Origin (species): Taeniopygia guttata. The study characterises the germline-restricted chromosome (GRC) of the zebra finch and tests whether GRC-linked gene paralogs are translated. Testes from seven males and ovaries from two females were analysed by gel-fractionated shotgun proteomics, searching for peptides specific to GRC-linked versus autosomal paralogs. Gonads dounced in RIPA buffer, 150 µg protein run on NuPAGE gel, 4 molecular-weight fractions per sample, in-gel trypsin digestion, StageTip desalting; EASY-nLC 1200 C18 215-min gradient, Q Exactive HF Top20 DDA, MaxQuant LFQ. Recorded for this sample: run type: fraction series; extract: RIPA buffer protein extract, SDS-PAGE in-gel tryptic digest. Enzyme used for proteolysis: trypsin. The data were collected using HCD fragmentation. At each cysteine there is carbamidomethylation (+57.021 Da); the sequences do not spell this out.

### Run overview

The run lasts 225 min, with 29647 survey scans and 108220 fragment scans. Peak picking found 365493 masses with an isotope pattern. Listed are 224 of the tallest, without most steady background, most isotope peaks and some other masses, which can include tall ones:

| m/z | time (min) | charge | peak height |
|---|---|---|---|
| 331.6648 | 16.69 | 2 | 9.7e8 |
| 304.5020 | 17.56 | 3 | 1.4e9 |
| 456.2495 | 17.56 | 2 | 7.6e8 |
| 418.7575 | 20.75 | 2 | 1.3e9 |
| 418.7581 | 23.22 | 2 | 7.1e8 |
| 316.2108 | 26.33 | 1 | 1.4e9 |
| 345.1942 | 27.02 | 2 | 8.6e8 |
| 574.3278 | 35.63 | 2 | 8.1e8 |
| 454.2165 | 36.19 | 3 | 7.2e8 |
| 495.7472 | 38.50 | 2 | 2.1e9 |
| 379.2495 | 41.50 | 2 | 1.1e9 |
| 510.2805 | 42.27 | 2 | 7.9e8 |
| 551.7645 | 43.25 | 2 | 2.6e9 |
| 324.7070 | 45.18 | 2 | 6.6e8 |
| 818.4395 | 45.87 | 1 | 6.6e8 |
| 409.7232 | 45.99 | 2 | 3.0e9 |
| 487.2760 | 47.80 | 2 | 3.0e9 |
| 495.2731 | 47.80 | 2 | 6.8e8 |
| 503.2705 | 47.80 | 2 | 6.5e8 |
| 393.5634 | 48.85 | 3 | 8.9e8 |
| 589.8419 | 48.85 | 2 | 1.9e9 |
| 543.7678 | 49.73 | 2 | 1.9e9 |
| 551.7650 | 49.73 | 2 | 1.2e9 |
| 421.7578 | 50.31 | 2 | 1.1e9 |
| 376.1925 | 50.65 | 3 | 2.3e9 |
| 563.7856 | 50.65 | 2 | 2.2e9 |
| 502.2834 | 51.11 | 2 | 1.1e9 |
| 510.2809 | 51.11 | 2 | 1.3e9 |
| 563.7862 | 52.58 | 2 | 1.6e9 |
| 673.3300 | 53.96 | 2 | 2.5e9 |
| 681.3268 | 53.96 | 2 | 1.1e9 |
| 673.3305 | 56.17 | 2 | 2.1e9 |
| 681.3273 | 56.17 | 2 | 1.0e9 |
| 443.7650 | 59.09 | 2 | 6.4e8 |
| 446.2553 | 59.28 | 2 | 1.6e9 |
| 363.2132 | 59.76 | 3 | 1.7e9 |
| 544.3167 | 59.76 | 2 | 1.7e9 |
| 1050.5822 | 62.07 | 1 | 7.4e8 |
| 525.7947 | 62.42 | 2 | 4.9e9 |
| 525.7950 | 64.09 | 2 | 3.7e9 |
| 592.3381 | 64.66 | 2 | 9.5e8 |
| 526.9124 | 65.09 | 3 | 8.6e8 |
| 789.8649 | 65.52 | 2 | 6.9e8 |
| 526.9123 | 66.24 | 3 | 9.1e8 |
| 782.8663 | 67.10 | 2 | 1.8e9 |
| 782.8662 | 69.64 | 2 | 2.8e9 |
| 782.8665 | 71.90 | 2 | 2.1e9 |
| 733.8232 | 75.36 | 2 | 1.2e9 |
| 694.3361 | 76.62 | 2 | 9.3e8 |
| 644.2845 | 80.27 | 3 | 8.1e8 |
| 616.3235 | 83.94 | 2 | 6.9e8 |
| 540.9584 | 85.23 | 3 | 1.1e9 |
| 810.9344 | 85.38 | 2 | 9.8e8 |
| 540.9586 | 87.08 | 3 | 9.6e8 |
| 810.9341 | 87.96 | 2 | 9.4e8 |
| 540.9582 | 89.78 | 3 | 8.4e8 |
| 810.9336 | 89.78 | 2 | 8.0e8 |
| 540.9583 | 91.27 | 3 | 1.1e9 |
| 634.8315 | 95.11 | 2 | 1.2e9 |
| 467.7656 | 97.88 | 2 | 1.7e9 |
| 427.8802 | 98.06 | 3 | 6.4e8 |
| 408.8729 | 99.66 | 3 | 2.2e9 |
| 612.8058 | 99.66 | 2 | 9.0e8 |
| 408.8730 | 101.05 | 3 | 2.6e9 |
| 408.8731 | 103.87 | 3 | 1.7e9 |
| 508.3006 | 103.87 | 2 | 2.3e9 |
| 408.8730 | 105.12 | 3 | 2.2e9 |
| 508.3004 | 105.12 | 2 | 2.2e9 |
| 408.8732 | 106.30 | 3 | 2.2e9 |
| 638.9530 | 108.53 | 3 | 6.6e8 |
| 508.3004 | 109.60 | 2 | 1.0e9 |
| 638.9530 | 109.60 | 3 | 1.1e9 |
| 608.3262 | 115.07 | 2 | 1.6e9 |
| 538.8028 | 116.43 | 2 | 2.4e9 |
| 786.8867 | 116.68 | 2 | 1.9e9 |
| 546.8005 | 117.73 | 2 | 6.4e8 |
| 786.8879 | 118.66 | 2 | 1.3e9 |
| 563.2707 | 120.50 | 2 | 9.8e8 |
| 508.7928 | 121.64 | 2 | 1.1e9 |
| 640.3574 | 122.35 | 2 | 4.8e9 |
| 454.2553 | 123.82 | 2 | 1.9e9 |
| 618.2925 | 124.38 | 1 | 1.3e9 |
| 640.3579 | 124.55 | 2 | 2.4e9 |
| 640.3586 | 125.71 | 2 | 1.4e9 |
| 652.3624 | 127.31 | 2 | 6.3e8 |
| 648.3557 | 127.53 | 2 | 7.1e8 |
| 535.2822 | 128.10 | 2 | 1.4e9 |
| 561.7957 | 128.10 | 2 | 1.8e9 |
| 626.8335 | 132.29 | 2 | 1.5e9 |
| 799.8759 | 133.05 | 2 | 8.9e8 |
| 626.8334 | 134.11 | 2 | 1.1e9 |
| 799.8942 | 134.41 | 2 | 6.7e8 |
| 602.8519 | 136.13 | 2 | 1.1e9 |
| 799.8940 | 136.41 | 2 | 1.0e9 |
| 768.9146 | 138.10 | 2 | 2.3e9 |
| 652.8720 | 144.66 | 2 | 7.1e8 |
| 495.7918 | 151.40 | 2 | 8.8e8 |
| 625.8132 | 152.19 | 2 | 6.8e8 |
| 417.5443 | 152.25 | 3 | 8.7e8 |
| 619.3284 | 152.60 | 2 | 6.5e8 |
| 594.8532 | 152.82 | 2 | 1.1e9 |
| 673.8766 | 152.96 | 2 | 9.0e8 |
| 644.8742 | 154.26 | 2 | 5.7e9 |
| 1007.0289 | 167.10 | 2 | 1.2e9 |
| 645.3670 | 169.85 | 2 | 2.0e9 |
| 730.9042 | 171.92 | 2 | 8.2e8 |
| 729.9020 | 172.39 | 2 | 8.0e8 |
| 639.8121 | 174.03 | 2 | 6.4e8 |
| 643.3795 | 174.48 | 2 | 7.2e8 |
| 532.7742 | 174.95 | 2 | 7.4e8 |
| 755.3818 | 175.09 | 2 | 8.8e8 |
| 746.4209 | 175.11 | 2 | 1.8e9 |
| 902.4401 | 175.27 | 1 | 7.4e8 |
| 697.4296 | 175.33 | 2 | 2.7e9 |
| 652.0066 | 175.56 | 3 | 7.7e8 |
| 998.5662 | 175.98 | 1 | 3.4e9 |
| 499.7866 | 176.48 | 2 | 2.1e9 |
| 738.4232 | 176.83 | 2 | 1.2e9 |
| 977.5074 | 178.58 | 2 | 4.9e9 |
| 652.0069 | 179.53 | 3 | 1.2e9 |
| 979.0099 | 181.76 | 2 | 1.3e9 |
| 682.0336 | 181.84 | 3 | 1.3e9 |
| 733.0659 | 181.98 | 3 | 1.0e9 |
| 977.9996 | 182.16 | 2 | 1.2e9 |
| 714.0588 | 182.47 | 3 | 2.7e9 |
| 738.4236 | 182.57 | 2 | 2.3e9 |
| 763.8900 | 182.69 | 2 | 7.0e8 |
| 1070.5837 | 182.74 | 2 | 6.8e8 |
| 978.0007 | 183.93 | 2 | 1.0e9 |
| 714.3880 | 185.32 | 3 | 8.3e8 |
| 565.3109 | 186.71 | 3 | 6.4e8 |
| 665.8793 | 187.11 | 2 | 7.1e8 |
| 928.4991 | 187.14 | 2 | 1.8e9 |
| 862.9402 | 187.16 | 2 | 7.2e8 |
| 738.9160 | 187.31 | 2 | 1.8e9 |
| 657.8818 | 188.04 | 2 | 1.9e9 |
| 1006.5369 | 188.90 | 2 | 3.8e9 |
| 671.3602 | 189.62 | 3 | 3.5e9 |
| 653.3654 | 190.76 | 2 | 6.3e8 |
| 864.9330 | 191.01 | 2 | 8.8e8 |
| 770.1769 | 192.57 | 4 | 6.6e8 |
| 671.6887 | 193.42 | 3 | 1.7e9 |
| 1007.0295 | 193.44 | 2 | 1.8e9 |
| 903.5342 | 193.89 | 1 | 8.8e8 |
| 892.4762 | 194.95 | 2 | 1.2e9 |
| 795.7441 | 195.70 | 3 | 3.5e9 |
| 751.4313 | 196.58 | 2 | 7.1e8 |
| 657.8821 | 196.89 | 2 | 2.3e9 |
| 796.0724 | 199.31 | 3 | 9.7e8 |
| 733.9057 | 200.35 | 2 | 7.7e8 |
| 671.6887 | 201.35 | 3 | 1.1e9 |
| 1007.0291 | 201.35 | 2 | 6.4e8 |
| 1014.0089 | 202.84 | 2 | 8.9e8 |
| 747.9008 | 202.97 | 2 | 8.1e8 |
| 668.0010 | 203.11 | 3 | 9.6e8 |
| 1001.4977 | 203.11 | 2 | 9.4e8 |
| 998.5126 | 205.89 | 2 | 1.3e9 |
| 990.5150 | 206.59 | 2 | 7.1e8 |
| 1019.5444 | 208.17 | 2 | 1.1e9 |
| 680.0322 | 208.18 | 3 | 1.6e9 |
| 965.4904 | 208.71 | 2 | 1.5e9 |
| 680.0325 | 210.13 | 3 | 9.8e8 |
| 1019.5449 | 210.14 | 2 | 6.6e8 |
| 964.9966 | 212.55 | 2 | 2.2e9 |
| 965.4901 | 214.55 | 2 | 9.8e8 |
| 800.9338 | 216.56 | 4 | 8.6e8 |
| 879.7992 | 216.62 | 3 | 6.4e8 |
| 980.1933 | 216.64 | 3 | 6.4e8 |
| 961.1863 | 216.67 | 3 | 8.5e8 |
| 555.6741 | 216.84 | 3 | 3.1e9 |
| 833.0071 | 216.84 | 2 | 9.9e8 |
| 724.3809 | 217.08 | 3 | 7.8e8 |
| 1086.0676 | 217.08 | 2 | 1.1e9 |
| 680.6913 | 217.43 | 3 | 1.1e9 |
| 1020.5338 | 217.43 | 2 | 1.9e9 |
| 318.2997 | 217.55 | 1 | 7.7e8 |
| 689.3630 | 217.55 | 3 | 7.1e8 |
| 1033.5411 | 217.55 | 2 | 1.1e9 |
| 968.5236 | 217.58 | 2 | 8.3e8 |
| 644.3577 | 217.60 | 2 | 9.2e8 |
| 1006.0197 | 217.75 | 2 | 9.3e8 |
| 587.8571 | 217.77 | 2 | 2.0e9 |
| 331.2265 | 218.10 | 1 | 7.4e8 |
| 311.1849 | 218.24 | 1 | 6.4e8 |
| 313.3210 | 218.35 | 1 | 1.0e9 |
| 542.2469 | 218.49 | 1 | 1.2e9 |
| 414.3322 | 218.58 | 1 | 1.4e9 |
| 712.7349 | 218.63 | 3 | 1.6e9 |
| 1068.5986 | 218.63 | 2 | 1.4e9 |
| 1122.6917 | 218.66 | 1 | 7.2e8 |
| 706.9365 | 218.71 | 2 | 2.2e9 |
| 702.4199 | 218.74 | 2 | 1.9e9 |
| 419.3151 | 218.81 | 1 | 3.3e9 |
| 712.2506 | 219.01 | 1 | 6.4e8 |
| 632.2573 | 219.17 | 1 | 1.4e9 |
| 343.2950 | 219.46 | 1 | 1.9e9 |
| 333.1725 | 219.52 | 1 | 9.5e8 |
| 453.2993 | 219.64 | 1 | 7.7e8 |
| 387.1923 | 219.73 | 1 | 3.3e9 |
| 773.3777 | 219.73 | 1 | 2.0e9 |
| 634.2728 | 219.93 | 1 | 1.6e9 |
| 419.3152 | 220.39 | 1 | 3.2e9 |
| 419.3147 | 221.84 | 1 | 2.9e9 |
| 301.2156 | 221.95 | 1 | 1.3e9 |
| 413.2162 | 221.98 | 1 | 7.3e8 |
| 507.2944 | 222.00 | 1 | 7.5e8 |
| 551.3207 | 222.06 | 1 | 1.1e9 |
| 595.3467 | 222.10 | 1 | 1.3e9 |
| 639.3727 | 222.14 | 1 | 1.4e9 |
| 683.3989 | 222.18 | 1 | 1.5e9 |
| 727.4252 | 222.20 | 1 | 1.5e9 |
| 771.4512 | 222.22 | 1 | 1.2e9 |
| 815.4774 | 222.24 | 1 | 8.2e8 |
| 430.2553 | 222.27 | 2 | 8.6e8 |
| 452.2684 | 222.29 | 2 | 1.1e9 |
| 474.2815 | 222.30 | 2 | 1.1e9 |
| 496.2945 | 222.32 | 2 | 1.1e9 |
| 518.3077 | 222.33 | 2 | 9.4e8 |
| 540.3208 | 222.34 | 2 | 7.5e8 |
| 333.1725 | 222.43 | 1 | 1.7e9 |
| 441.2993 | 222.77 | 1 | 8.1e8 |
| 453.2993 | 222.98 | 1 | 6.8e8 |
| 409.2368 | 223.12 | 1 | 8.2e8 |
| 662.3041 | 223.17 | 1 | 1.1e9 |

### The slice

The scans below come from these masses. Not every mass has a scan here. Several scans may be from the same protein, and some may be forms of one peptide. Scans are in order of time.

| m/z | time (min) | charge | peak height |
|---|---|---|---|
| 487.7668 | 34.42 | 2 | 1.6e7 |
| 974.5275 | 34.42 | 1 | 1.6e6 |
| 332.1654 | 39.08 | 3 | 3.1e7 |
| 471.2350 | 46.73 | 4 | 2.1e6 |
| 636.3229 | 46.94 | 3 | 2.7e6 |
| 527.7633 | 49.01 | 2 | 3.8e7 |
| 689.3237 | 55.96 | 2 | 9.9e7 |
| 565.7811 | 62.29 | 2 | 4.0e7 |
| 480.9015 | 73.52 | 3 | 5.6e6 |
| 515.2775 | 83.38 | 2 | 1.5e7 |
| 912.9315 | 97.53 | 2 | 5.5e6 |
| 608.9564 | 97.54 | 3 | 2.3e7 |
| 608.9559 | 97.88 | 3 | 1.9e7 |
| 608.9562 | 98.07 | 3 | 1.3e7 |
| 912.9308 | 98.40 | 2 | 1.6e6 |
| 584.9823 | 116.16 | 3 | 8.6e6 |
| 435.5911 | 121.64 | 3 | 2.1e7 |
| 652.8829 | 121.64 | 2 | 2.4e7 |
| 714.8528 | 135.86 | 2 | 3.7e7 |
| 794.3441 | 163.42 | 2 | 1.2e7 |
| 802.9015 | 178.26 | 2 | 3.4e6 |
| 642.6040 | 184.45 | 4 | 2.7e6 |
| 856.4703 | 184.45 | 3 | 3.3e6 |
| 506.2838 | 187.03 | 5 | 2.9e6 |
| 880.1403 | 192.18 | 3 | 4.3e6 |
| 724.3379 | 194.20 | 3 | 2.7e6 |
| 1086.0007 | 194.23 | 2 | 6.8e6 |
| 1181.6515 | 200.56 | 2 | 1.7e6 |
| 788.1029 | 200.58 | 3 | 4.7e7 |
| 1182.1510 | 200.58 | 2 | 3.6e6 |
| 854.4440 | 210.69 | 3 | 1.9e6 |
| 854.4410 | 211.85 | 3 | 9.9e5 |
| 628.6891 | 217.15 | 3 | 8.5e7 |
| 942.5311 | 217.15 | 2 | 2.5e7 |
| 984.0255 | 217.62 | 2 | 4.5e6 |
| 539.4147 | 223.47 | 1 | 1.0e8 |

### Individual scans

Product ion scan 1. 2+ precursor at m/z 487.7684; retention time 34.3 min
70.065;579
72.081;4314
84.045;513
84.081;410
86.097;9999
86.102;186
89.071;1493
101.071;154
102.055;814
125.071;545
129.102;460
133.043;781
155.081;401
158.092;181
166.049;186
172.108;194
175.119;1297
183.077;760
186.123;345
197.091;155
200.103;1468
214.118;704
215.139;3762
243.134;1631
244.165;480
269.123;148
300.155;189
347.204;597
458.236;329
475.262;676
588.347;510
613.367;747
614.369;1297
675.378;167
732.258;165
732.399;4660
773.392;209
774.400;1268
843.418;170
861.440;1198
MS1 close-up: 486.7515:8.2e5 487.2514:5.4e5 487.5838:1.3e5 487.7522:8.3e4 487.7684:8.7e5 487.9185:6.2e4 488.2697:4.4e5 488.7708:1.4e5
Fragment assignments: y1 175.119, y3 347.204, y4 475.262, y5 588.347, y6 675.378, y7 732.399, y8 861.440, b2 243.134, b3 300.155, y1-NH3 158.092, y4-NH3 458.236, a2 215.139, QA-CO internal 172.108, QA internal 200.103, Imm-E-H2O 84.045, Imm-L/I 86.097, Imm-Q 101.071, Imm-E 102.055
Ranked matches:
1) LEGSLQATR | firm
Protein: Claudin (CLDN1, A0A674GEF9)

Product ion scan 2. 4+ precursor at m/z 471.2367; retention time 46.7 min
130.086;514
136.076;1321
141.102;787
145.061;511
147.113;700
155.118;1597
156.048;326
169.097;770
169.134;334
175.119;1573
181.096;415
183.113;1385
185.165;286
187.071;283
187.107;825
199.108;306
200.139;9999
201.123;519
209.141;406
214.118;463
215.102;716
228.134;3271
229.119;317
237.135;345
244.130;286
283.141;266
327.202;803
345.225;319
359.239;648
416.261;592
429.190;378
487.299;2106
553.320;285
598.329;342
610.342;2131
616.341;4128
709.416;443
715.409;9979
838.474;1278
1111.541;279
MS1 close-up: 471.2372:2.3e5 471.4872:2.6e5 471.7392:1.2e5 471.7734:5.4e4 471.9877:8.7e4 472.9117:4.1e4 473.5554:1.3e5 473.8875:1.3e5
Fragment assignments: y1 175.119, y3 359.239, y5 553.320, y6 610.342, y7 709.416, y11 1111.541, b2 145.061, b3 244.130, Imm-Y 136.076
Ranked matches:
1) SGVYQHVSGEQ(deam)VGGHAIR | tentative
2) SGVYQHVSGEQVGGHAIR picked at isotope +1 | speculative
3) SGVYQ(deam)HVSGEQVGGHAIR | speculative
Protein: Cathepsin B (CTSB, A0A674H9J9)

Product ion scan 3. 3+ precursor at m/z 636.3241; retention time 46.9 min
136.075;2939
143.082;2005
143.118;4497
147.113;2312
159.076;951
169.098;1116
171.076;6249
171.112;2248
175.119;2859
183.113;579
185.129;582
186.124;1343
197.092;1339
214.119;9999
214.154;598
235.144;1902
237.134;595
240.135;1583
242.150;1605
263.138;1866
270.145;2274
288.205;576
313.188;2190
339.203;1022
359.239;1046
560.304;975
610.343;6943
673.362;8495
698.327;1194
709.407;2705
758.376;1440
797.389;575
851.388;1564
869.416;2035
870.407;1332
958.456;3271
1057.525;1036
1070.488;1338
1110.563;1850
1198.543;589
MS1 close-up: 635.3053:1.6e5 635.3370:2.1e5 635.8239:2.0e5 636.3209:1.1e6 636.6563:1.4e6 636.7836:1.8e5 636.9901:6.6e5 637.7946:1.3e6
Fragment assignments: y1 175.119, y2 288.205, y3 359.239, y6 610.343, y7 709.407, y11 1110.563, b2 171.076, b3 270.145, b6 698.327, b7 797.389, b10 1070.488, b11 1198.543, a2 143.082, a3 242.150, VGG internal 214.119, Imm-Y 136.075
Ranked matches:
1) (+26)-SGVYQHVSGEQVGGHAIR | fair
Protein: Cathepsin B (CTSB, A0A674H9J9), if the peptide is right

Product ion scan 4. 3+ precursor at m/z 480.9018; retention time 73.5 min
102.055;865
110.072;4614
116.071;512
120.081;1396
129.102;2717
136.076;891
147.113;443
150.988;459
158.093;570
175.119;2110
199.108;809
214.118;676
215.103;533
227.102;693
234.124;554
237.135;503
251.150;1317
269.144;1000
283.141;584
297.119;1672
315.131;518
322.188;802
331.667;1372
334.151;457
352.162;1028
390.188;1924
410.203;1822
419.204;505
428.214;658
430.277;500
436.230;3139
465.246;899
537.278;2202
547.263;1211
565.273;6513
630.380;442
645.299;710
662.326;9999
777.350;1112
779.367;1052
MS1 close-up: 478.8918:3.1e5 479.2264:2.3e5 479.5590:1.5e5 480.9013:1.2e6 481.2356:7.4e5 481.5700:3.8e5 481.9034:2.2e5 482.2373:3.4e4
Fragment assignments: y1 175.119, y4 565.273, y4 2+ 283.141, y6 779.367, y6 2+ 390.188, y1-NH3 158.093, y4-H2O 547.263, VD internal 215.103, Imm-F 120.081
Ranked matches:
1) LTSVSSSVDFDQR | tentative
2) APEVTLYCQGFR | speculative
Protein: Transmembrane protein 63B (TMEM63B, H0ZCR6), if the peptide is right

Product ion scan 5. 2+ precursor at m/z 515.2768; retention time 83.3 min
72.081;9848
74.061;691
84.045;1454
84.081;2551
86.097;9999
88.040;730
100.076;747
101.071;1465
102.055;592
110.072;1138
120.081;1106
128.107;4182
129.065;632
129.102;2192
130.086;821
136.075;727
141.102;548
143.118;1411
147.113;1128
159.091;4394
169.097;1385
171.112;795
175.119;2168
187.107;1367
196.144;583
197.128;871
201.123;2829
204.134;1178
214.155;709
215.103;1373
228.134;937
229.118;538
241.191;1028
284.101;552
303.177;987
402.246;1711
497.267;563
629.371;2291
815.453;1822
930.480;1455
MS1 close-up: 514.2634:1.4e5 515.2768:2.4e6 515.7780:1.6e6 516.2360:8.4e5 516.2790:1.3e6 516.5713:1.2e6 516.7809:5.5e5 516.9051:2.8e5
Fragment assignments: y1 175.119, y2 303.177, y3 402.246, y5 629.371, y6 815.453, y7 930.480, b2 215.103, a2 187.107, NL internal 228.134, Imm-V 72.081, Imm-Q-NH3 84.045, Imm-L/I 86.097, Imm-D 88.040, Imm-Q 101.071, Imm-W 159.091
Ranked matches:
1) VDWNLVQR | firm
Protein: FUN14 domain-containing protein 2 (FUNDC2, A0A674HQH3)

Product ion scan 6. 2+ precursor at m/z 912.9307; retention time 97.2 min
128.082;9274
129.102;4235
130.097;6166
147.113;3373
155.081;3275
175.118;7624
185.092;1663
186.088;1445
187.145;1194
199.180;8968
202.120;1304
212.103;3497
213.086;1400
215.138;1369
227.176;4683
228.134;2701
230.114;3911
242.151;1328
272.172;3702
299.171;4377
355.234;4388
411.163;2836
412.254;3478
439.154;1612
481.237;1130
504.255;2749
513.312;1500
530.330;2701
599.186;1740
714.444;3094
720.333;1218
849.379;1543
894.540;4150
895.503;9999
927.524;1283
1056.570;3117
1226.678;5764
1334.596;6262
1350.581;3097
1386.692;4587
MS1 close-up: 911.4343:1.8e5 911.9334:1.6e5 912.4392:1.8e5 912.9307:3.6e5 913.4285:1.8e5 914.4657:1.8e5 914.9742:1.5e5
Fragment assignments: y1 175.118, y2 272.172, y5 513.312, y9 927.524, y10 1056.570, y12 1226.678, y13 1386.692, b4 439.154, b5 599.186, a4 411.163, VAG internal 228.134, AGI internal 242.151
Ranked matches:
1) GEDHCGIESEVVAGIPR | good
Protein: Cathepsin B (CTSB, A0A674H9J9)

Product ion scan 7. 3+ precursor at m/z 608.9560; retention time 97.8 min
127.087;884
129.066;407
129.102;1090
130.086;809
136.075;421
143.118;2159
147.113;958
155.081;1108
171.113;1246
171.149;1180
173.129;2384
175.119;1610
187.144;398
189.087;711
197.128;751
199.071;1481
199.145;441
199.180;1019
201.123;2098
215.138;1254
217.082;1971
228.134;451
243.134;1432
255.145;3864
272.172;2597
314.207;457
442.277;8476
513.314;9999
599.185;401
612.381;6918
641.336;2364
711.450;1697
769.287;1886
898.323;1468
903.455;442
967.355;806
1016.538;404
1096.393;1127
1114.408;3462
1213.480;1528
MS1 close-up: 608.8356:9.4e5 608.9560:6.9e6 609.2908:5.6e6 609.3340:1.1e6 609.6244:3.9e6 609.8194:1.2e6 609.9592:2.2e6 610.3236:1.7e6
The same neutral mass as scan 6, in a different charge state. Shared peaks include scan 6's b5, y1, y2 and y5.
Fragment assignments: y1 175.119, y2 272.172, y4 442.277, y5 513.314, y6 612.381, y7 711.450, b5 599.185, b7 769.287, b8 898.323, b10 1114.408, b11 1213.480, y2-NH3 255.145, b9-H2O 967.355, b10-H2O 1096.393, AG internal 129.066, GI-CO internal 143.118, GI internal 171.113, VV-CO internal 171.149, ES-CO internal 189.087, ES-H2O internal 199.071, VV internal 199.145, IE-CO internal 215.138, ES internal 217.082, VAG internal 228.134, IE internal 243.134
Ranked matches:
1) GEDHCGIESEVVAGIPR | firm
Protein: Cathepsin B (CTSB, A0A674H9J9)

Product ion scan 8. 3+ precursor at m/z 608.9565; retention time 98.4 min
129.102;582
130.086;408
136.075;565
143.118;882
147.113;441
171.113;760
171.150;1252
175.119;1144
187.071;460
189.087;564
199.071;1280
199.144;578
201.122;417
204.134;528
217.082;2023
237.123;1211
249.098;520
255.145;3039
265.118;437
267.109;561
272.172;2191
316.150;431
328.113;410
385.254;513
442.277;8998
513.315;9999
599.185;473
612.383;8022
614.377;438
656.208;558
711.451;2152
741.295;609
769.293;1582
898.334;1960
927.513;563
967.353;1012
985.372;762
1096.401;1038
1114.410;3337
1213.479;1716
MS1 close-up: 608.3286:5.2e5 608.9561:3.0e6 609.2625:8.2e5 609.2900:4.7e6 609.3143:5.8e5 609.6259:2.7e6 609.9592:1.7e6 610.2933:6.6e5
The same neutral mass as scan 6, in a different charge state. Recurring here: scan 6's b5, y1, y2 and y5.
Fragment assignments: y1 175.119, y2 272.172, y3 385.254, y4 442.277, y5 513.315, y6 612.383, y7 711.451, b2 187.071, b5 599.185, b6 656.208, b7 769.293, b8 898.334, b9 985.372, b10 1114.410, b11 1213.479, y2-NH3 255.145, b9-H2O 967.353, b10-H2O 1096.401, a7 741.295, GI-CO internal 143.118, GI internal 171.113, VV-CO internal 171.150, ES-CO internal 189.087, ES-H2O internal 199.071, VV internal 199.144, ES internal 217.082, SEV internal 316.150
Ranked matches:
1) GEDHCGIESEVVAGIPR | firm
Protein: Cathepsin B (CTSB, A0A674H9J9)

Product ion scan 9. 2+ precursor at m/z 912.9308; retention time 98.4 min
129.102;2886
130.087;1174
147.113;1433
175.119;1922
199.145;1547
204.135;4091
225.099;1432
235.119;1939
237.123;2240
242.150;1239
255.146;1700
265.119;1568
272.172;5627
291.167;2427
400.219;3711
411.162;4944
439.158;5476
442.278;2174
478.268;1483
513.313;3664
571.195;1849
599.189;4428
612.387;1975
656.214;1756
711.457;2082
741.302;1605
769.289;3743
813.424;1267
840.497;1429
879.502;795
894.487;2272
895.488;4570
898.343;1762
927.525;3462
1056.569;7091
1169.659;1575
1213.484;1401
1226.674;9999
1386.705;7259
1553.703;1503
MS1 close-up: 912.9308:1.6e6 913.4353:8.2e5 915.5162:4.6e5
The same precursor as scan 6. The peaks in common include scan 6's b5, y1, y2, y5, y9, y10, y12 and y13.
Fragment assignments: y1 175.119, y2 272.172, y4 442.278, y5 513.313, y6 612.387, y7 711.457, y8 840.497, y9 927.525, y10 1056.569, y11 1169.659, y12 1226.674, y13 1386.705, b4 439.158, b5 599.189, b6 656.214, b7 769.289, b8 898.343, b11 1213.484, b15 1553.703, y2-NH3 255.146, a4 411.162, a5 571.195, a7 741.302, VV internal 199.145, AGI internal 242.150
Ranked matches:
1) GEDHCGIESEVVAGIPR | firm
Protein: Cathepsin B (CTSB, A0A674H9J9)

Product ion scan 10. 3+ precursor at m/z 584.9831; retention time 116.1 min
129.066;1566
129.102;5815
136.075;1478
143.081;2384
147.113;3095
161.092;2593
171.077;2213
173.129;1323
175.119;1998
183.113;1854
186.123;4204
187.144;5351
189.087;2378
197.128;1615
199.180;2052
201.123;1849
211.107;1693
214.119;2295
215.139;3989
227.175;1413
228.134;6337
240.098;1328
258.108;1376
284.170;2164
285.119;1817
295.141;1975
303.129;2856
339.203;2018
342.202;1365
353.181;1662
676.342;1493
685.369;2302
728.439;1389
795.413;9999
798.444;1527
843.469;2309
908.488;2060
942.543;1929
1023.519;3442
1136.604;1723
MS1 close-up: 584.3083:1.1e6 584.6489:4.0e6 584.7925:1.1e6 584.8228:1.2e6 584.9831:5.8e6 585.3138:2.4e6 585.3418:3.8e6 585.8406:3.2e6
Fragment assignments: y1 175.119, y7 795.413, y8 908.488, y9 1023.519, y10 1136.604, b2 189.087, b3 303.129, b2-H2O 171.077, b3-H2O 285.119, a2 161.092, LID internal 342.202
Ranked matches:
1) STNVTLIDLPGHESLR picked at isotope +1 | good
Protein: Signal recognition particle receptor subunit beta (SRPRB, H0Z8B1)

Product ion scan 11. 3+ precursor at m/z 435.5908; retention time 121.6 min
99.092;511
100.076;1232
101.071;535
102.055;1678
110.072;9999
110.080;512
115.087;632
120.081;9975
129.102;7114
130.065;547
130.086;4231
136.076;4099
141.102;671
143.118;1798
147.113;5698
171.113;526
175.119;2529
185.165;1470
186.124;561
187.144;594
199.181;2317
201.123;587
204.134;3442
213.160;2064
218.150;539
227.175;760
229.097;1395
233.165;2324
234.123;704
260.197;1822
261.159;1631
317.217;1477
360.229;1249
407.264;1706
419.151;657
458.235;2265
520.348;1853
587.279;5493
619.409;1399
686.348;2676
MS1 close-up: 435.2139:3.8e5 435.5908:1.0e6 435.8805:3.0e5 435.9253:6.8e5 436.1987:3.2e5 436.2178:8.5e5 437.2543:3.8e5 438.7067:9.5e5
Fragment assignments: y1 147.113, y2 260.197, y3 407.264, y3 2+ 204.134, y4 520.348, b4 458.235, b5 587.279, b6 686.348, y1-H2O 129.102, y1-NH3 130.086, VI-CO internal 185.165, VI internal 213.160, IF-CO internal 233.165, IF internal 261.159, VIF internal 360.229, Imm-E 102.055, Imm-F 120.081
Ranked matches:
1) SRVDEVVIFLK | firm
Protein: FUN14 domain-containing protein 2 (FUNDC2, A0A674HQH3)

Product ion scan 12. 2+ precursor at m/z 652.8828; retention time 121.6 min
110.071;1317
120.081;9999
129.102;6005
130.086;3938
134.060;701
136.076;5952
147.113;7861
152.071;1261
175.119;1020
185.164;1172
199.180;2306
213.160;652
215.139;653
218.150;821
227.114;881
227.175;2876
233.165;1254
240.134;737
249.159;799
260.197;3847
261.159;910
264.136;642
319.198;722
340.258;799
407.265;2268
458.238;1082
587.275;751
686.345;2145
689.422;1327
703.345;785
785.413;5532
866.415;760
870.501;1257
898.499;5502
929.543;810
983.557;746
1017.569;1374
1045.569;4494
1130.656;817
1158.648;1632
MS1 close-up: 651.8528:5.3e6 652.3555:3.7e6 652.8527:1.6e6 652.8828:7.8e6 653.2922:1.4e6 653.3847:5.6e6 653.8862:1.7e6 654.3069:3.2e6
Same neutral mass as scan 11, at another charge and at about the same time. Shared peaks include that scan's b4, b5, b6, y1, y2 and y3.
Fragment assignments: y1 147.113, y2 260.197, y3 407.265, b4 458.238, b5 587.275, b6 686.345, b7 785.413, b8 898.499, b9 1045.569, b10 1158.648, y1-H2O 129.102, y1-NH3 130.086, b2-NH3 227.114, a8 870.501, a9 1017.569, a10 1130.656, VI-CO internal 185.164, VI internal 213.160, IF-CO internal 233.165, IF internal 261.159, Imm-F 120.081
Ranked matches:
1) SRVDEVVIFLK | firm
Protein: FUN14 domain-containing protein 2 (FUNDC2, A0A674HQH3)

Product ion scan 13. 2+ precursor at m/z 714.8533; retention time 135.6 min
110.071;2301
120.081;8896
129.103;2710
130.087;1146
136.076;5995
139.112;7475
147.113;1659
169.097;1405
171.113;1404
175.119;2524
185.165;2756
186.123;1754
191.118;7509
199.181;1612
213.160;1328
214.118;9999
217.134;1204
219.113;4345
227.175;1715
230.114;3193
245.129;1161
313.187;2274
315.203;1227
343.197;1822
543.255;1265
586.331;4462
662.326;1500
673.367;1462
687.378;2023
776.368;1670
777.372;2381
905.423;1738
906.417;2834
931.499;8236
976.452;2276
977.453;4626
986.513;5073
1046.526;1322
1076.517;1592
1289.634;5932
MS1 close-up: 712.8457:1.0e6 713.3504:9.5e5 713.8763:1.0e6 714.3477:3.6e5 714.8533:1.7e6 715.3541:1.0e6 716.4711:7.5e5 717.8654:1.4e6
Fragment assignments: y1 175.119, y5 586.331, y6 687.378, y8 931.499, y9 1046.526, b2 219.113, a2 191.118, Imm-F 120.081, Imm-Y 136.076
Ranked matches:
1) AFYDPFTPVNTR picked at isotope +1 | firm
Protein: Claudin (CLDN1, A0A674GEF9)

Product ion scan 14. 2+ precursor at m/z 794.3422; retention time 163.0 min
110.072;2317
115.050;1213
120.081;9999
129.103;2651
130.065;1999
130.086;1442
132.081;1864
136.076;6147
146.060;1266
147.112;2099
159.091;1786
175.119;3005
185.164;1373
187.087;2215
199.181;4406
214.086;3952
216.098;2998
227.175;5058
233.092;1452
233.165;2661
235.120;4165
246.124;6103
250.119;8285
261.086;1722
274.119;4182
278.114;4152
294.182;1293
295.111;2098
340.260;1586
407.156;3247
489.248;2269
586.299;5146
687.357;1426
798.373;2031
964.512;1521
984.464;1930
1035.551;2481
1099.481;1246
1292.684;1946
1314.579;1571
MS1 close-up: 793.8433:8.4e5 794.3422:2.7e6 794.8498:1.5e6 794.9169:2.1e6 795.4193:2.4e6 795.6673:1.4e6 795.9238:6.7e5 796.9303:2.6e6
Fragment assignments: y1 147.112, y2 294.182, y7 798.373, y8 984.464, y9 1099.481, y11 1314.579, b2 274.119, y1-H2O 129.103, y1-NH3 130.086, a2 246.124, Imm-F 120.081, Imm-W 159.091
Ranked matches:
1) SWNTDWGENGFFK | firm
Protein: Cathepsin B (CTSB, A0A674H9J9)

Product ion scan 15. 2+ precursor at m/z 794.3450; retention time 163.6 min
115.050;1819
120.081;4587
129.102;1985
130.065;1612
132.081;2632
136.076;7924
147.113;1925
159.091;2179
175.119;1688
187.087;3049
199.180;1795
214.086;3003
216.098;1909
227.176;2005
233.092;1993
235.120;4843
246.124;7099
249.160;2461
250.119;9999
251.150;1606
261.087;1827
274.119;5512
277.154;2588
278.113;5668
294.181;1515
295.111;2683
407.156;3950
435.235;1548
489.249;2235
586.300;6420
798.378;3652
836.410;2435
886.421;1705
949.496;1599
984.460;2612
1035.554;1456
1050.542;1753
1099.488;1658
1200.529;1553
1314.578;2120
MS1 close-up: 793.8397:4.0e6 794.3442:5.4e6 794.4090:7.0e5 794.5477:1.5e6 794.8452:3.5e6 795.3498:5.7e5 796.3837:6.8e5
The same precursor as scan 14. Recurring here: that scan's b2, y1, y2, y7, y8, y9 and y11.
Fragment assignments: y1 147.113, y2 294.181, y7 798.378, y8 984.460, y9 1099.488, y10 1200.529, y11 1314.578, b2 274.119, y1-H2O 129.102, y2-NH3 277.154, a2 246.124, Imm-F 120.081, Imm-W 159.091
Ranked matches:
1) SWNTDWGENGFFK | firm
Protein: Cathepsin B (CTSB, A0A674H9J9)

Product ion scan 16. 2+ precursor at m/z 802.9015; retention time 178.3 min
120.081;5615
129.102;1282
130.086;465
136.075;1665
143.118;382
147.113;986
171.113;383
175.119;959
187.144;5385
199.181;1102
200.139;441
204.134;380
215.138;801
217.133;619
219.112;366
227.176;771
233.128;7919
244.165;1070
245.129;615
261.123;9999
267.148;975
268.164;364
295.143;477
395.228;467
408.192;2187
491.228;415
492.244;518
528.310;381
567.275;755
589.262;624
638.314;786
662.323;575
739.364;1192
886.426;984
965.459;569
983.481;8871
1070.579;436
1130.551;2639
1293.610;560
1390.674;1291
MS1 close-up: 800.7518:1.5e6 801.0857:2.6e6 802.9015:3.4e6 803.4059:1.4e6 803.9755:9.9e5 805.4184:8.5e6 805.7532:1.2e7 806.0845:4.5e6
Fragment assignments: y1 147.113, y3 395.228, y5 567.275, y6 638.314, y7 739.364, y8 886.426, y9 983.481, y9 2+ 492.244, y10 1130.551, y11 1293.610, y12 1390.674, b2 215.138, y1-H2O 129.102, y1-NH3 130.086, a2 187.144, FP-CO internal 217.133, PY-CO internal 233.128, FP internal 245.129, PY internal 261.123, PYF internal 408.192, PFTAGD internal 589.262, Imm-F 120.081, Imm-Y 136.075
Ranked matches:
1) TIPYFPFTAGDTFK | firm
Protein: Galectin (LOC101233692, H0ZMR3)

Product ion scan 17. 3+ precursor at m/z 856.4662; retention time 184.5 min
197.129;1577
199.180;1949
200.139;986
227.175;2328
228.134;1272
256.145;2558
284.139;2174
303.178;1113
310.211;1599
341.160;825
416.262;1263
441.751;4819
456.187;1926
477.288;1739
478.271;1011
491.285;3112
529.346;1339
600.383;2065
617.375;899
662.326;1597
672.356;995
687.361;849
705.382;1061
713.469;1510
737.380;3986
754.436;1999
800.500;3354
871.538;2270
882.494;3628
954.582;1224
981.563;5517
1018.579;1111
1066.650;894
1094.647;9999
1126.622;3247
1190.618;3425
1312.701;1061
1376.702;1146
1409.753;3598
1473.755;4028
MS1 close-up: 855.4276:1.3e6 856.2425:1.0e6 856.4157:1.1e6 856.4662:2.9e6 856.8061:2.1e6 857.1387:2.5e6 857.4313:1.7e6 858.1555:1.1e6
Fragment assignments: y2 303.178, y3 416.262, y4 529.346, y5 600.383, y6 713.469, y7 800.500, y8 871.538, y9 1018.579, y11 1190.618, y12 1376.702, y13 1473.755, y13 2+ 737.380, b2 197.129, b3 310.211, b6 617.375, b7 754.436, b8 882.494, b8 2+ 441.751, b9 981.563, b9 2+ 491.285, b10 1094.647, y11-CH4SO 1126.622, y12-CH4SO 1312.701, y13-CH4SO 1409.753, y13-CH4SO 2+ 705.382, a10 1066.650, LI-CO internal 199.180, QV-CO internal 200.139, LI internal 227.175, QV internal 228.134, PW-CO internal 256.145, PW internal 284.139, PWG internal 341.160, PWGD internal 456.187
Ranked matches:
1) (+26)-IGLIHGHQVIPWGDM(ox)ASLALLQR | good
Protein: Vacuolar protein sorting-associated protein 29 (B5G2X5)

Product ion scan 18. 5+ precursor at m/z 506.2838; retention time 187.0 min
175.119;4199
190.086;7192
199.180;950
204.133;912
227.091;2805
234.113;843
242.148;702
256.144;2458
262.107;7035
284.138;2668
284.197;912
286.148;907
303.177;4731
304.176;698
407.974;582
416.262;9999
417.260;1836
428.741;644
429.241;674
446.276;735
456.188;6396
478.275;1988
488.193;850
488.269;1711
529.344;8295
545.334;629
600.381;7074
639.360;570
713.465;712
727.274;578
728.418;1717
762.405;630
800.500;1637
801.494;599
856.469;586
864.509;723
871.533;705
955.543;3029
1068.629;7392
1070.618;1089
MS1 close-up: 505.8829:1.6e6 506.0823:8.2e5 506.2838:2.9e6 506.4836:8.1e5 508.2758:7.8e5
Fragment assignments: y1 175.119, y2 303.177, y3 416.262, y4 529.344, y5 600.381, y6 713.465, y7 800.500, y8 871.533, b3 284.197, b7 728.418, b8 856.469, b8 2+ 428.741, b9 955.543, b9 2+ 478.275, b10 1068.629, b14 2+ 762.405, y2-NH3 286.148, LQ internal 242.148, PW-CO internal 256.144, PW internal 284.138, PWGD internal 456.188, b8 2+ isotope 429.241
Ranked matches:
1) IGLIHGHQVIPWGDMASLALLQR picked at isotope +2 | firm
Protein: Vacuolar protein sorting-associated protein 29 (B5G2X5)

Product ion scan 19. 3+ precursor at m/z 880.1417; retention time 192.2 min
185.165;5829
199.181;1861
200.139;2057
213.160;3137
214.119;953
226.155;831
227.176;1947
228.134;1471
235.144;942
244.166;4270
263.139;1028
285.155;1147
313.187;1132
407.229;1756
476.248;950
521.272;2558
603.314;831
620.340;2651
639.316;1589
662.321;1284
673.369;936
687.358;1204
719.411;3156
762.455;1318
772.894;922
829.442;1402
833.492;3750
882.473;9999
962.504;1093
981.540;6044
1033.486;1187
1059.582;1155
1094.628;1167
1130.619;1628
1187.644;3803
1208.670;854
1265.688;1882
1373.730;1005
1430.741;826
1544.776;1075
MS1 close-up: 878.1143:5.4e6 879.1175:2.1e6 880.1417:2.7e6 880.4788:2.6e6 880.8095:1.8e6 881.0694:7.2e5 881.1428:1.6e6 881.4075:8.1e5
Fragment assignments: y2 244.166, y3 407.229, y4 521.272, y5 620.340, y6 719.411, y7 882.473, y8 981.540, y9 1094.628, y10 1208.670, y11 1265.688, b2 213.160, b7 762.455, b8 833.492, b10 1059.582, b11 1130.619, b12 1187.644, b13 1373.730, b13 2+ 687.358, b14 1430.741, b15 1544.776, b15 2+ 772.894, b16 2+ 829.442, y2-H2O 226.155, y5-NH3 603.314, a2 185.165, IL-CO internal 199.181, NL-CO internal 200.139, VN internal 214.119, IL internal 227.176, NL internal 228.134, VY-CO internal 235.144, VY internal 263.139, GNL internal 285.155, VVN internal 313.187, YVVN internal 476.248
Ranked matches:
1) LVEGILHAPEAGWGNLVYVVNYPK | firm
Protein: TAR DNA-binding protein 43 (TARDBP, H0YYI1)

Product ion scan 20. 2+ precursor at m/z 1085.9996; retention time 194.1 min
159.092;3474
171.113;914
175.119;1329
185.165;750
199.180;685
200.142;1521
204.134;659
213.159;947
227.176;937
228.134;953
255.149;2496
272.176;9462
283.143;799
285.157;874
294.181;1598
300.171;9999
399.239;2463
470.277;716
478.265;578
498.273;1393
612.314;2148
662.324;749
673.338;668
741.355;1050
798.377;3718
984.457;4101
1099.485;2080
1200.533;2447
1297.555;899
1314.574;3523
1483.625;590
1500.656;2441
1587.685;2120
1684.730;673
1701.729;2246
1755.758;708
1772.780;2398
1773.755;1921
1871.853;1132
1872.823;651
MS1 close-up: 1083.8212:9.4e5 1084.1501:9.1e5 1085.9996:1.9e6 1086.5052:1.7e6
Against scan 15, the neutral mass is about 583.31 Da heavier. Shared peaks include scan 15's y2, y7, y8, y9, y10 and y11.
Fragment assignments: y2 294.181, y4 498.273, y5 612.314, y6 741.355, y7 798.377, y8 984.457, y9 1099.485, y10 1200.533, y11 1314.574, y12 1500.656, y13 1587.685, y14 1701.729, y15 1772.780, b2 300.171, b3 399.239, b4 470.277, y11-NH3 1297.555, y12-NH3 1483.625, a2 272.176, VA internal 171.113, LV-CO internal 185.165, LV internal 213.159, VAN internal 285.157, Imm-W 159.092
Ranked matches:
1) WLVANSWNTDWGENGFFK | firm
Protein: Cathepsin B (CTSB, A0A674H9J9)

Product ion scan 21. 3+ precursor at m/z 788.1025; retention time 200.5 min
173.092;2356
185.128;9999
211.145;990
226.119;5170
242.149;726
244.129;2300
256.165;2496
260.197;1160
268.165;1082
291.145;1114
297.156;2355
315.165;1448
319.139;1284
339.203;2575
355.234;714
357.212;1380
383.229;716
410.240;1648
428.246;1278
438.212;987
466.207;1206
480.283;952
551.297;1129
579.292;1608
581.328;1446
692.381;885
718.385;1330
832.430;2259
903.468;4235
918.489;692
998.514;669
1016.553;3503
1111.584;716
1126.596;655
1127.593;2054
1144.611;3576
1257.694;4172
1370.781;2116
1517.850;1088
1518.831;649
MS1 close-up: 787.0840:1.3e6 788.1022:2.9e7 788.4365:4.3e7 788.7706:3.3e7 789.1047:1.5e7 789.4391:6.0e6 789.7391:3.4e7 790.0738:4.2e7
Fragment assignments: y2 260.197, y4 480.283, y5 581.328, y6 718.385, y7 832.430, y8 903.468, y9 1016.553, y10 1144.611, y11 1257.694, y12 1370.781, y13 1517.850, y17 2+ 918.489, b2 185.128, b3 256.165, b4 357.212, b5 428.246, y10-H2O 1126.596, y10-NH3 1127.593, b4-H2O 339.203, b5-H2O 410.240, AT internal 173.092, AAT-H2O internal 226.119, LQ internal 242.149, AAT internal 244.129, AATA internal 315.165, GGGF internal 319.139, LLQ internal 355.234
Ranked matches:
1) LAATAVGGGFFLLQIANHTGYIK | firm
Protein: FUN14 domain-containing protein 2 (FUNDC2, A0A674HQH3)

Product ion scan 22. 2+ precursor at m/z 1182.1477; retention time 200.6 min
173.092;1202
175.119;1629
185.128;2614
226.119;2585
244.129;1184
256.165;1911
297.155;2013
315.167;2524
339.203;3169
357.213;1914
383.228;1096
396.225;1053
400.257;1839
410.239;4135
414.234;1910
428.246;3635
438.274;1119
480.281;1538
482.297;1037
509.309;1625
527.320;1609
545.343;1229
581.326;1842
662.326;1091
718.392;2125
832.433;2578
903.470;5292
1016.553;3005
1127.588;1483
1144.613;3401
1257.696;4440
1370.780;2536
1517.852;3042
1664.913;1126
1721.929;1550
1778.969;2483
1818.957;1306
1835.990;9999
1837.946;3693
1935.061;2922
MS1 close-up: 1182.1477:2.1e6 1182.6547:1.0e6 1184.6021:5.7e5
Fragment assignments: y4 480.281, y5 581.326, y6 718.392, y7 832.433, y8 903.470, y9 1016.553, y10 1144.613, y11 1257.696, y12 1370.780, y13 1517.852, y14 1664.913, y15 1721.929, y16 1778.969, y17 1835.990, y18 1935.061, b2 185.128, b3 256.165, b4 357.213, b5 428.246, b6 527.320, y10-NH3 1127.588, y17-NH3 1818.957, b4-H2O 339.203, b5-H2O 410.239, b6-H2O 509.309, a5 400.257, AT internal 173.092, AAT-H2O internal 226.119, AAT internal 244.129, AATA internal 315.167
Ranked matches:
1) LAATAVGGGFFLLQIANHTGYIK picked at isotope +1 | firm
Protein: FUN14 domain-containing protein 2 (FUNDC2, A0A674HQH3)

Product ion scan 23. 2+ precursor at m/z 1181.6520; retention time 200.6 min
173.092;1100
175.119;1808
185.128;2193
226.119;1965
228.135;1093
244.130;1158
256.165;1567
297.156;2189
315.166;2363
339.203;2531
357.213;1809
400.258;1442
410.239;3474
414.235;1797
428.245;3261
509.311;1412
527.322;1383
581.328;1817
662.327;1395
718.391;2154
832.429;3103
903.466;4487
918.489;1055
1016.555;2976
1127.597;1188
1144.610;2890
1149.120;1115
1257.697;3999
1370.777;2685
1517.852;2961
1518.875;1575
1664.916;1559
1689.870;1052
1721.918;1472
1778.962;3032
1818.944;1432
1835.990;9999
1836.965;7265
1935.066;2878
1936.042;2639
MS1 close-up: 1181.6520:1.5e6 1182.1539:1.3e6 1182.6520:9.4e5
The same neutral mass as scan 21, in a different charge state and at about the same time. Recurring here: scan 21's y7, y8, y9, y10, y11, y12, y13 and y17 2+.
Fragment assignments: y5 581.328, y6 718.391, y7 832.429, y8 903.466, y9 1016.555, y10 1144.610, y11 1257.697, y12 1370.777, y13 1517.852, y14 1664.916, y15 1721.918, y16 1778.962, y17 1835.990, y17 2+ 918.489, y18 1935.066, b2 185.128, b3 256.165, b4 357.213, b5 428.245, b6 527.322, y10-NH3 1127.597, y17-NH3 1818.944, b4-H2O 339.203, b5-H2O 410.239, b6-H2O 509.311, a5 400.258, AT internal 173.092, AAT-H2O internal 226.119, AVG internal 228.135, AAT internal 244.130, AATA internal 315.166
Ranked matches:
1) LAATAVGGGFFLLQIANHTGYIK | firm
Protein: FUN14 domain-containing protein 2 (FUNDC2, A0A674HQH3)

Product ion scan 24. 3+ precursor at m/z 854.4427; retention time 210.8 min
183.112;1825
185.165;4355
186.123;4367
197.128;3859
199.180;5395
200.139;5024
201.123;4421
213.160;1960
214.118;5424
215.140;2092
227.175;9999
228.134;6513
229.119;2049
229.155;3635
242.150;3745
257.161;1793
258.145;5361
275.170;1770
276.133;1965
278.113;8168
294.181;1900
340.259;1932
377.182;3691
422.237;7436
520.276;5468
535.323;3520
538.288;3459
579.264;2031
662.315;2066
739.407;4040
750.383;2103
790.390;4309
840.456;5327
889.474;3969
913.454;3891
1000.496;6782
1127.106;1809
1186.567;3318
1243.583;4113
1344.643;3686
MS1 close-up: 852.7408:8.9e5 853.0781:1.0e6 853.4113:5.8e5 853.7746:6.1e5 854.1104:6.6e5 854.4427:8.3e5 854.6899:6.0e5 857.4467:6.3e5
Fragment assignments: y2 275.170, y3 422.237, y4 535.323, y6 739.407, y7 840.456, y8 1000.496, y9 1186.567, y10 1243.583, y11 1344.643, b2 278.113, b3 377.182, b8 889.474, y2-H2O 257.161, y2-NH3 258.145, GGV internal 214.118, IGG internal 228.134
Ranked matches:
1) YNVATQLVIGGVTGWCTGFIFQK picked at isotope +2 | firm
Protein: FUN14 domain-containing protein 2 (FUNDC2, A0A674HQH3)

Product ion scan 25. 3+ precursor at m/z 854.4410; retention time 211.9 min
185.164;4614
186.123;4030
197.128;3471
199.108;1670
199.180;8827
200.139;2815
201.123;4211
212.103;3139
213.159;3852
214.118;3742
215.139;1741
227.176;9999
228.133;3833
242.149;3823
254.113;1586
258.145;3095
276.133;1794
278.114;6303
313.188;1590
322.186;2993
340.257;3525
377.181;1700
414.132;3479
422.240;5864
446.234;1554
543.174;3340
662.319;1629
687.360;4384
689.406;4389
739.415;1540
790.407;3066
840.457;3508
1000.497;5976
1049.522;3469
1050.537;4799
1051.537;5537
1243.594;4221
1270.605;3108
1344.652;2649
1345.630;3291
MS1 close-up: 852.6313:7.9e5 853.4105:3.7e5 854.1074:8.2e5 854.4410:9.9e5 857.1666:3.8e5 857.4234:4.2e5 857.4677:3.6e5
Fragment assignments: y3 422.240, y6 739.415, y7 840.457, y8 1000.497, y10 1243.594, y11 1344.652, b2 278.114, b3 377.181, b7 790.407, y2-NH3 258.145, GGV internal 214.118, IGG internal 228.133
Ranked matches:
1) YNVATQLVIGGVTGWCTGFIFQK picked at isotope +2 | good
Protein: FUN14 domain-containing protein 2 (FUNDC2, A0A674HQH3)

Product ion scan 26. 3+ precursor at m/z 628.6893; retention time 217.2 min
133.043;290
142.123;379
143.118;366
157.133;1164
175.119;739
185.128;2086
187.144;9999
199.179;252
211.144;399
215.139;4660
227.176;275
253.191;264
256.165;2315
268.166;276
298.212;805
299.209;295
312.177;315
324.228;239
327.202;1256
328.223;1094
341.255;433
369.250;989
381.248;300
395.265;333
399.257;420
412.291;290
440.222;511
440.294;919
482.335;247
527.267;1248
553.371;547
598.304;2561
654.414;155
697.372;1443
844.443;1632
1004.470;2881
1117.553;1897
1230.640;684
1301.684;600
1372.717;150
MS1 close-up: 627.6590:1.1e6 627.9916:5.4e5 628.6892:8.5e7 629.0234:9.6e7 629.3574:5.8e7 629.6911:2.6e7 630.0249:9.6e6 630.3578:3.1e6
Fragment assignments: y1 175.119, y2 312.177, y5 527.267, y6 598.304, y7 697.372, y8 844.443, y9 1004.470, y10 1117.553, y11 1230.640, y12 1301.684, y13 1372.717, b2 215.139, b3 328.223, b4 399.257, b7 654.414, b4-H2O 381.248, a2 187.144, LA-CO internal 157.133, LA internal 185.128, LL-CO internal 199.179, LL internal 227.176, ALA internal 256.165, LLA internal 298.212, ALAA internal 327.202, LALA internal 369.250, Imm-C(cam) 133.043
Ranked matches:
1) TLLALAALLCFVASGAHR | firm
Protein: Chemokine like factor (CKLF, H0ZHP2)

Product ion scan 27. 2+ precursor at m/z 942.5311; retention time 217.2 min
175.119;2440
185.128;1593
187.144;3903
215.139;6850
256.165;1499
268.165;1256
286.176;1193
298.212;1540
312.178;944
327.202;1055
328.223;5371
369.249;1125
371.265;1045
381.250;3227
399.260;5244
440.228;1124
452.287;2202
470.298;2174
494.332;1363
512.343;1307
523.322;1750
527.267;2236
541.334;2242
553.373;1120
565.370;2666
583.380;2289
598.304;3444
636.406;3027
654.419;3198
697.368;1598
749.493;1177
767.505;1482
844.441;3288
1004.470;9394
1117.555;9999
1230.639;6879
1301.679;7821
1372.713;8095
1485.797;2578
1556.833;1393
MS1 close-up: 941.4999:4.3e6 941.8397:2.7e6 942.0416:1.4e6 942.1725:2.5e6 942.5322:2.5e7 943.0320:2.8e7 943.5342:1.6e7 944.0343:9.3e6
Same neutral mass as scan 26, in a different charge state and at about the same time. The peaks in common include that scan's y6, y7, y8, y9, y10, y11, y12 and y13.
Fragment assignments: y1 175.119, y2 312.178, y5 527.267, y6 598.304, y7 697.368, y8 844.441, y9 1004.470, y10 1117.555, y11 1230.639, y12 1301.679, y13 1372.713, y14 1485.797, y15 1556.833, b2 215.139, b3 328.223, b4 399.260, b5 512.343, b6 583.380, b7 654.419, b8 767.505, b4-H2O 381.250, b5-H2O 494.332, b6-H2O 565.370, b7-H2O 636.406, b8-H2O 749.493, a2 187.144, a4 371.265, LA internal 185.128, ALA internal 256.165, LLA internal 298.212, ALAA internal 327.202, LALA internal 369.249
Ranked matches:
1) TLLALAALLCFVASGAHR | firm
Protein: Chemokine like factor (CKLF, H0ZHP2)

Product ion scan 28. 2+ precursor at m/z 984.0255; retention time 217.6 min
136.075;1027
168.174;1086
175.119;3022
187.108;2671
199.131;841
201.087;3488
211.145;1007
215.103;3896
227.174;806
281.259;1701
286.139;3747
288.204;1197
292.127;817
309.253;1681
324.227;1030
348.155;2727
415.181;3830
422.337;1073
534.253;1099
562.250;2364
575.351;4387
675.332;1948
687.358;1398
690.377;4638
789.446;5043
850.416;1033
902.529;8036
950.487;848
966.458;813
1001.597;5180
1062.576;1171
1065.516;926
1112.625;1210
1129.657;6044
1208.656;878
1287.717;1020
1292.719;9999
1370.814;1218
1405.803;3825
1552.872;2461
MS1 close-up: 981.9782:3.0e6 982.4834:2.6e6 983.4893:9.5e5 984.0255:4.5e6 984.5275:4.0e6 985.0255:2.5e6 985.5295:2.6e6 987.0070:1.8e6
Fragment assignments: y1 175.119, y2 288.204, y5 575.351, y6 690.377, y7 789.446, y8 902.529, y9 1001.597, y10 1129.657, y11 1292.719, y12 1405.803, y13 1552.872, b2 215.103, b3 286.139, b4 415.181, b5 562.250, b6 675.332, b8 966.458, b9 1065.516, y10-NH3 1112.625, a2 187.108, a5 534.253, AE internal 201.087, YQ internal 292.127, AEF internal 348.155, Imm-Y 136.075
Ranked matches:
1) DVAEFLYQVLVDSTVLR | firm
Protein: Signal recognition particle receptor subunit beta (SRPRB, H0Z8B1)

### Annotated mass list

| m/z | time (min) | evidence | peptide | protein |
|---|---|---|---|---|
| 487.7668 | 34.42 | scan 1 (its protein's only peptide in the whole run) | LEGSLQATR | CLDN1 (rests on one peptide) |
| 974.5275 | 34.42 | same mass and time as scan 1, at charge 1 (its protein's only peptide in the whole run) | LEGSLQATR | CLDN1 (rests on one peptide) |
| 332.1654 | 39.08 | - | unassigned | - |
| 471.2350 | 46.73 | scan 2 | SGVYQHVSGEQ(deam)VGGHAIR (modification uncertain) | CTSB |
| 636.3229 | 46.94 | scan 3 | (+26)-SGVYQHVSGEQVGGHAIR (uncertain) | CTSB, if the peptide is right |
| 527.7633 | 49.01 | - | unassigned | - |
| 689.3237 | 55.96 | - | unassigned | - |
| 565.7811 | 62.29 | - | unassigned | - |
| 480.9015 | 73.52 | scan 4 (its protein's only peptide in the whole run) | LTSVSSSVDFDQR (only a guess) | TMEM63B, if the peptide is right (rests on one peptide) |
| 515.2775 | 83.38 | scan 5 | VDWNLVQR | FUNDC2 |
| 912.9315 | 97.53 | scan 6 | GEDHCGIESEVVAGIPR | CTSB |
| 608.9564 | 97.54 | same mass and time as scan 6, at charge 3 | GEDHCGIESEVVAGIPR | CTSB |
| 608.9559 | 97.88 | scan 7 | GEDHCGIESEVVAGIPR | CTSB |
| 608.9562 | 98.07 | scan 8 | GEDHCGIESEVVAGIPR | CTSB |
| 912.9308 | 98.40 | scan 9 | GEDHCGIESEVVAGIPR | CTSB |
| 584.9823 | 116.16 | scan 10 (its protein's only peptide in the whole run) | STNVTLIDLPGHESLR picked at isotope +1 | SRPRB (rests on one peptide) |
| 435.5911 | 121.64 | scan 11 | SRVDEVVIFLK | FUNDC2 |
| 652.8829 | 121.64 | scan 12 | SRVDEVVIFLK | FUNDC2 |
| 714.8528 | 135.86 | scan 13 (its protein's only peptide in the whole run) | AFYDPFTPVNTR picked at isotope +1 | CLDN1 (rests on one peptide) |
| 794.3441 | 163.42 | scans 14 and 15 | SWNTDWGENGFFK | CTSB |
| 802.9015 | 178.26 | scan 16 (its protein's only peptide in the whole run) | TIPYFPFTAGDTFK | Galectin (H0ZMR3) (rests on one peptide) |
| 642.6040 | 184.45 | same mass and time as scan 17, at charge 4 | (+26)-IGLIHGHQVIPWGDM(ox)ASLALLQR | Vacuolar protein sorting-associated protein 29 (B5G2X5) |
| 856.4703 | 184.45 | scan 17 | (+26)-IGLIHGHQVIPWGDM(ox)ASLALLQR | Vacuolar protein sorting-associated protein 29 (B5G2X5) |
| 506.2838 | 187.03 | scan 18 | IGLIHGHQVIPWGDMASLALLQR picked at isotope +2 | Vacuolar protein sorting-associated protein 29 (B5G2X5) |
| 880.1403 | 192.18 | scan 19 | LVEGILHAPEAGWGNLVYVVNYPK | TARDBP |
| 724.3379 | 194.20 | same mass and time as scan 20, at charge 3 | WLVANSWNTDWGENGFFK | CTSB |
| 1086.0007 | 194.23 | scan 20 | WLVANSWNTDWGENGFFK | CTSB |
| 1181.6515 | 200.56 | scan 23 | LAATAVGGGFFLLQIANHTGYIK | FUNDC2 |
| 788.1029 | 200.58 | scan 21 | LAATAVGGGFFLLQIANHTGYIK | FUNDC2 |
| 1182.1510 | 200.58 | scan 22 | LAATAVGGGFFLLQIANHTGYIK picked at isotope +1 | FUNDC2 |
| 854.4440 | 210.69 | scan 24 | YNVATQLVIGGVTGWCTGFIFQK picked at isotope +2 | FUNDC2 |
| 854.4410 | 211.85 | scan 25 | YNVATQLVIGGVTGWCTGFIFQK picked at isotope +2 | FUNDC2 |
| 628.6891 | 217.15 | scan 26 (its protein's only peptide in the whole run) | TLLALAALLCFVASGAHR | CKLF (rests on one peptide) |
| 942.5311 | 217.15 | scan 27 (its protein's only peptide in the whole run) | TLLALAALLCFVASGAHR | CKLF (rests on one peptide) |
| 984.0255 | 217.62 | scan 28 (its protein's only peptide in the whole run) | DVAEFLYQVLVDSTVLR | SRPRB (rests on one peptide) |
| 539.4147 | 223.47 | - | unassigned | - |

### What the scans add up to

- Scans 1 and 13: 2 peptides of Claudin (CLDN1, A0A674GEF9). These scans cover residues 73-81 and 147-158 of its 211 residues.
- Scans 2, 6, 7, 8, 9, 14, 15 and 20: 4 peptides of Cathepsin B (CTSB, A0A674H9J9). These scans cover residues 350-367, 380-397 and 401-417 of its 425 residues. Scan 3 may belong here too.
- Scans 5, 11, 12, 21, 22, 23, 24 and 25: 4 peptides of FUN14 domain-containing protein 2 (FUNDC2, A0A674HQH3). These scans cover residues 167-189, 193-223 and 247-257 of its 276 residues.
- Scans 10 and 28: 2 peptides of Signal recognition particle receptor subunit beta (SRPRB, H0Z8B1). These scans cover residues 94-109 and 138-154 of its 281 residues.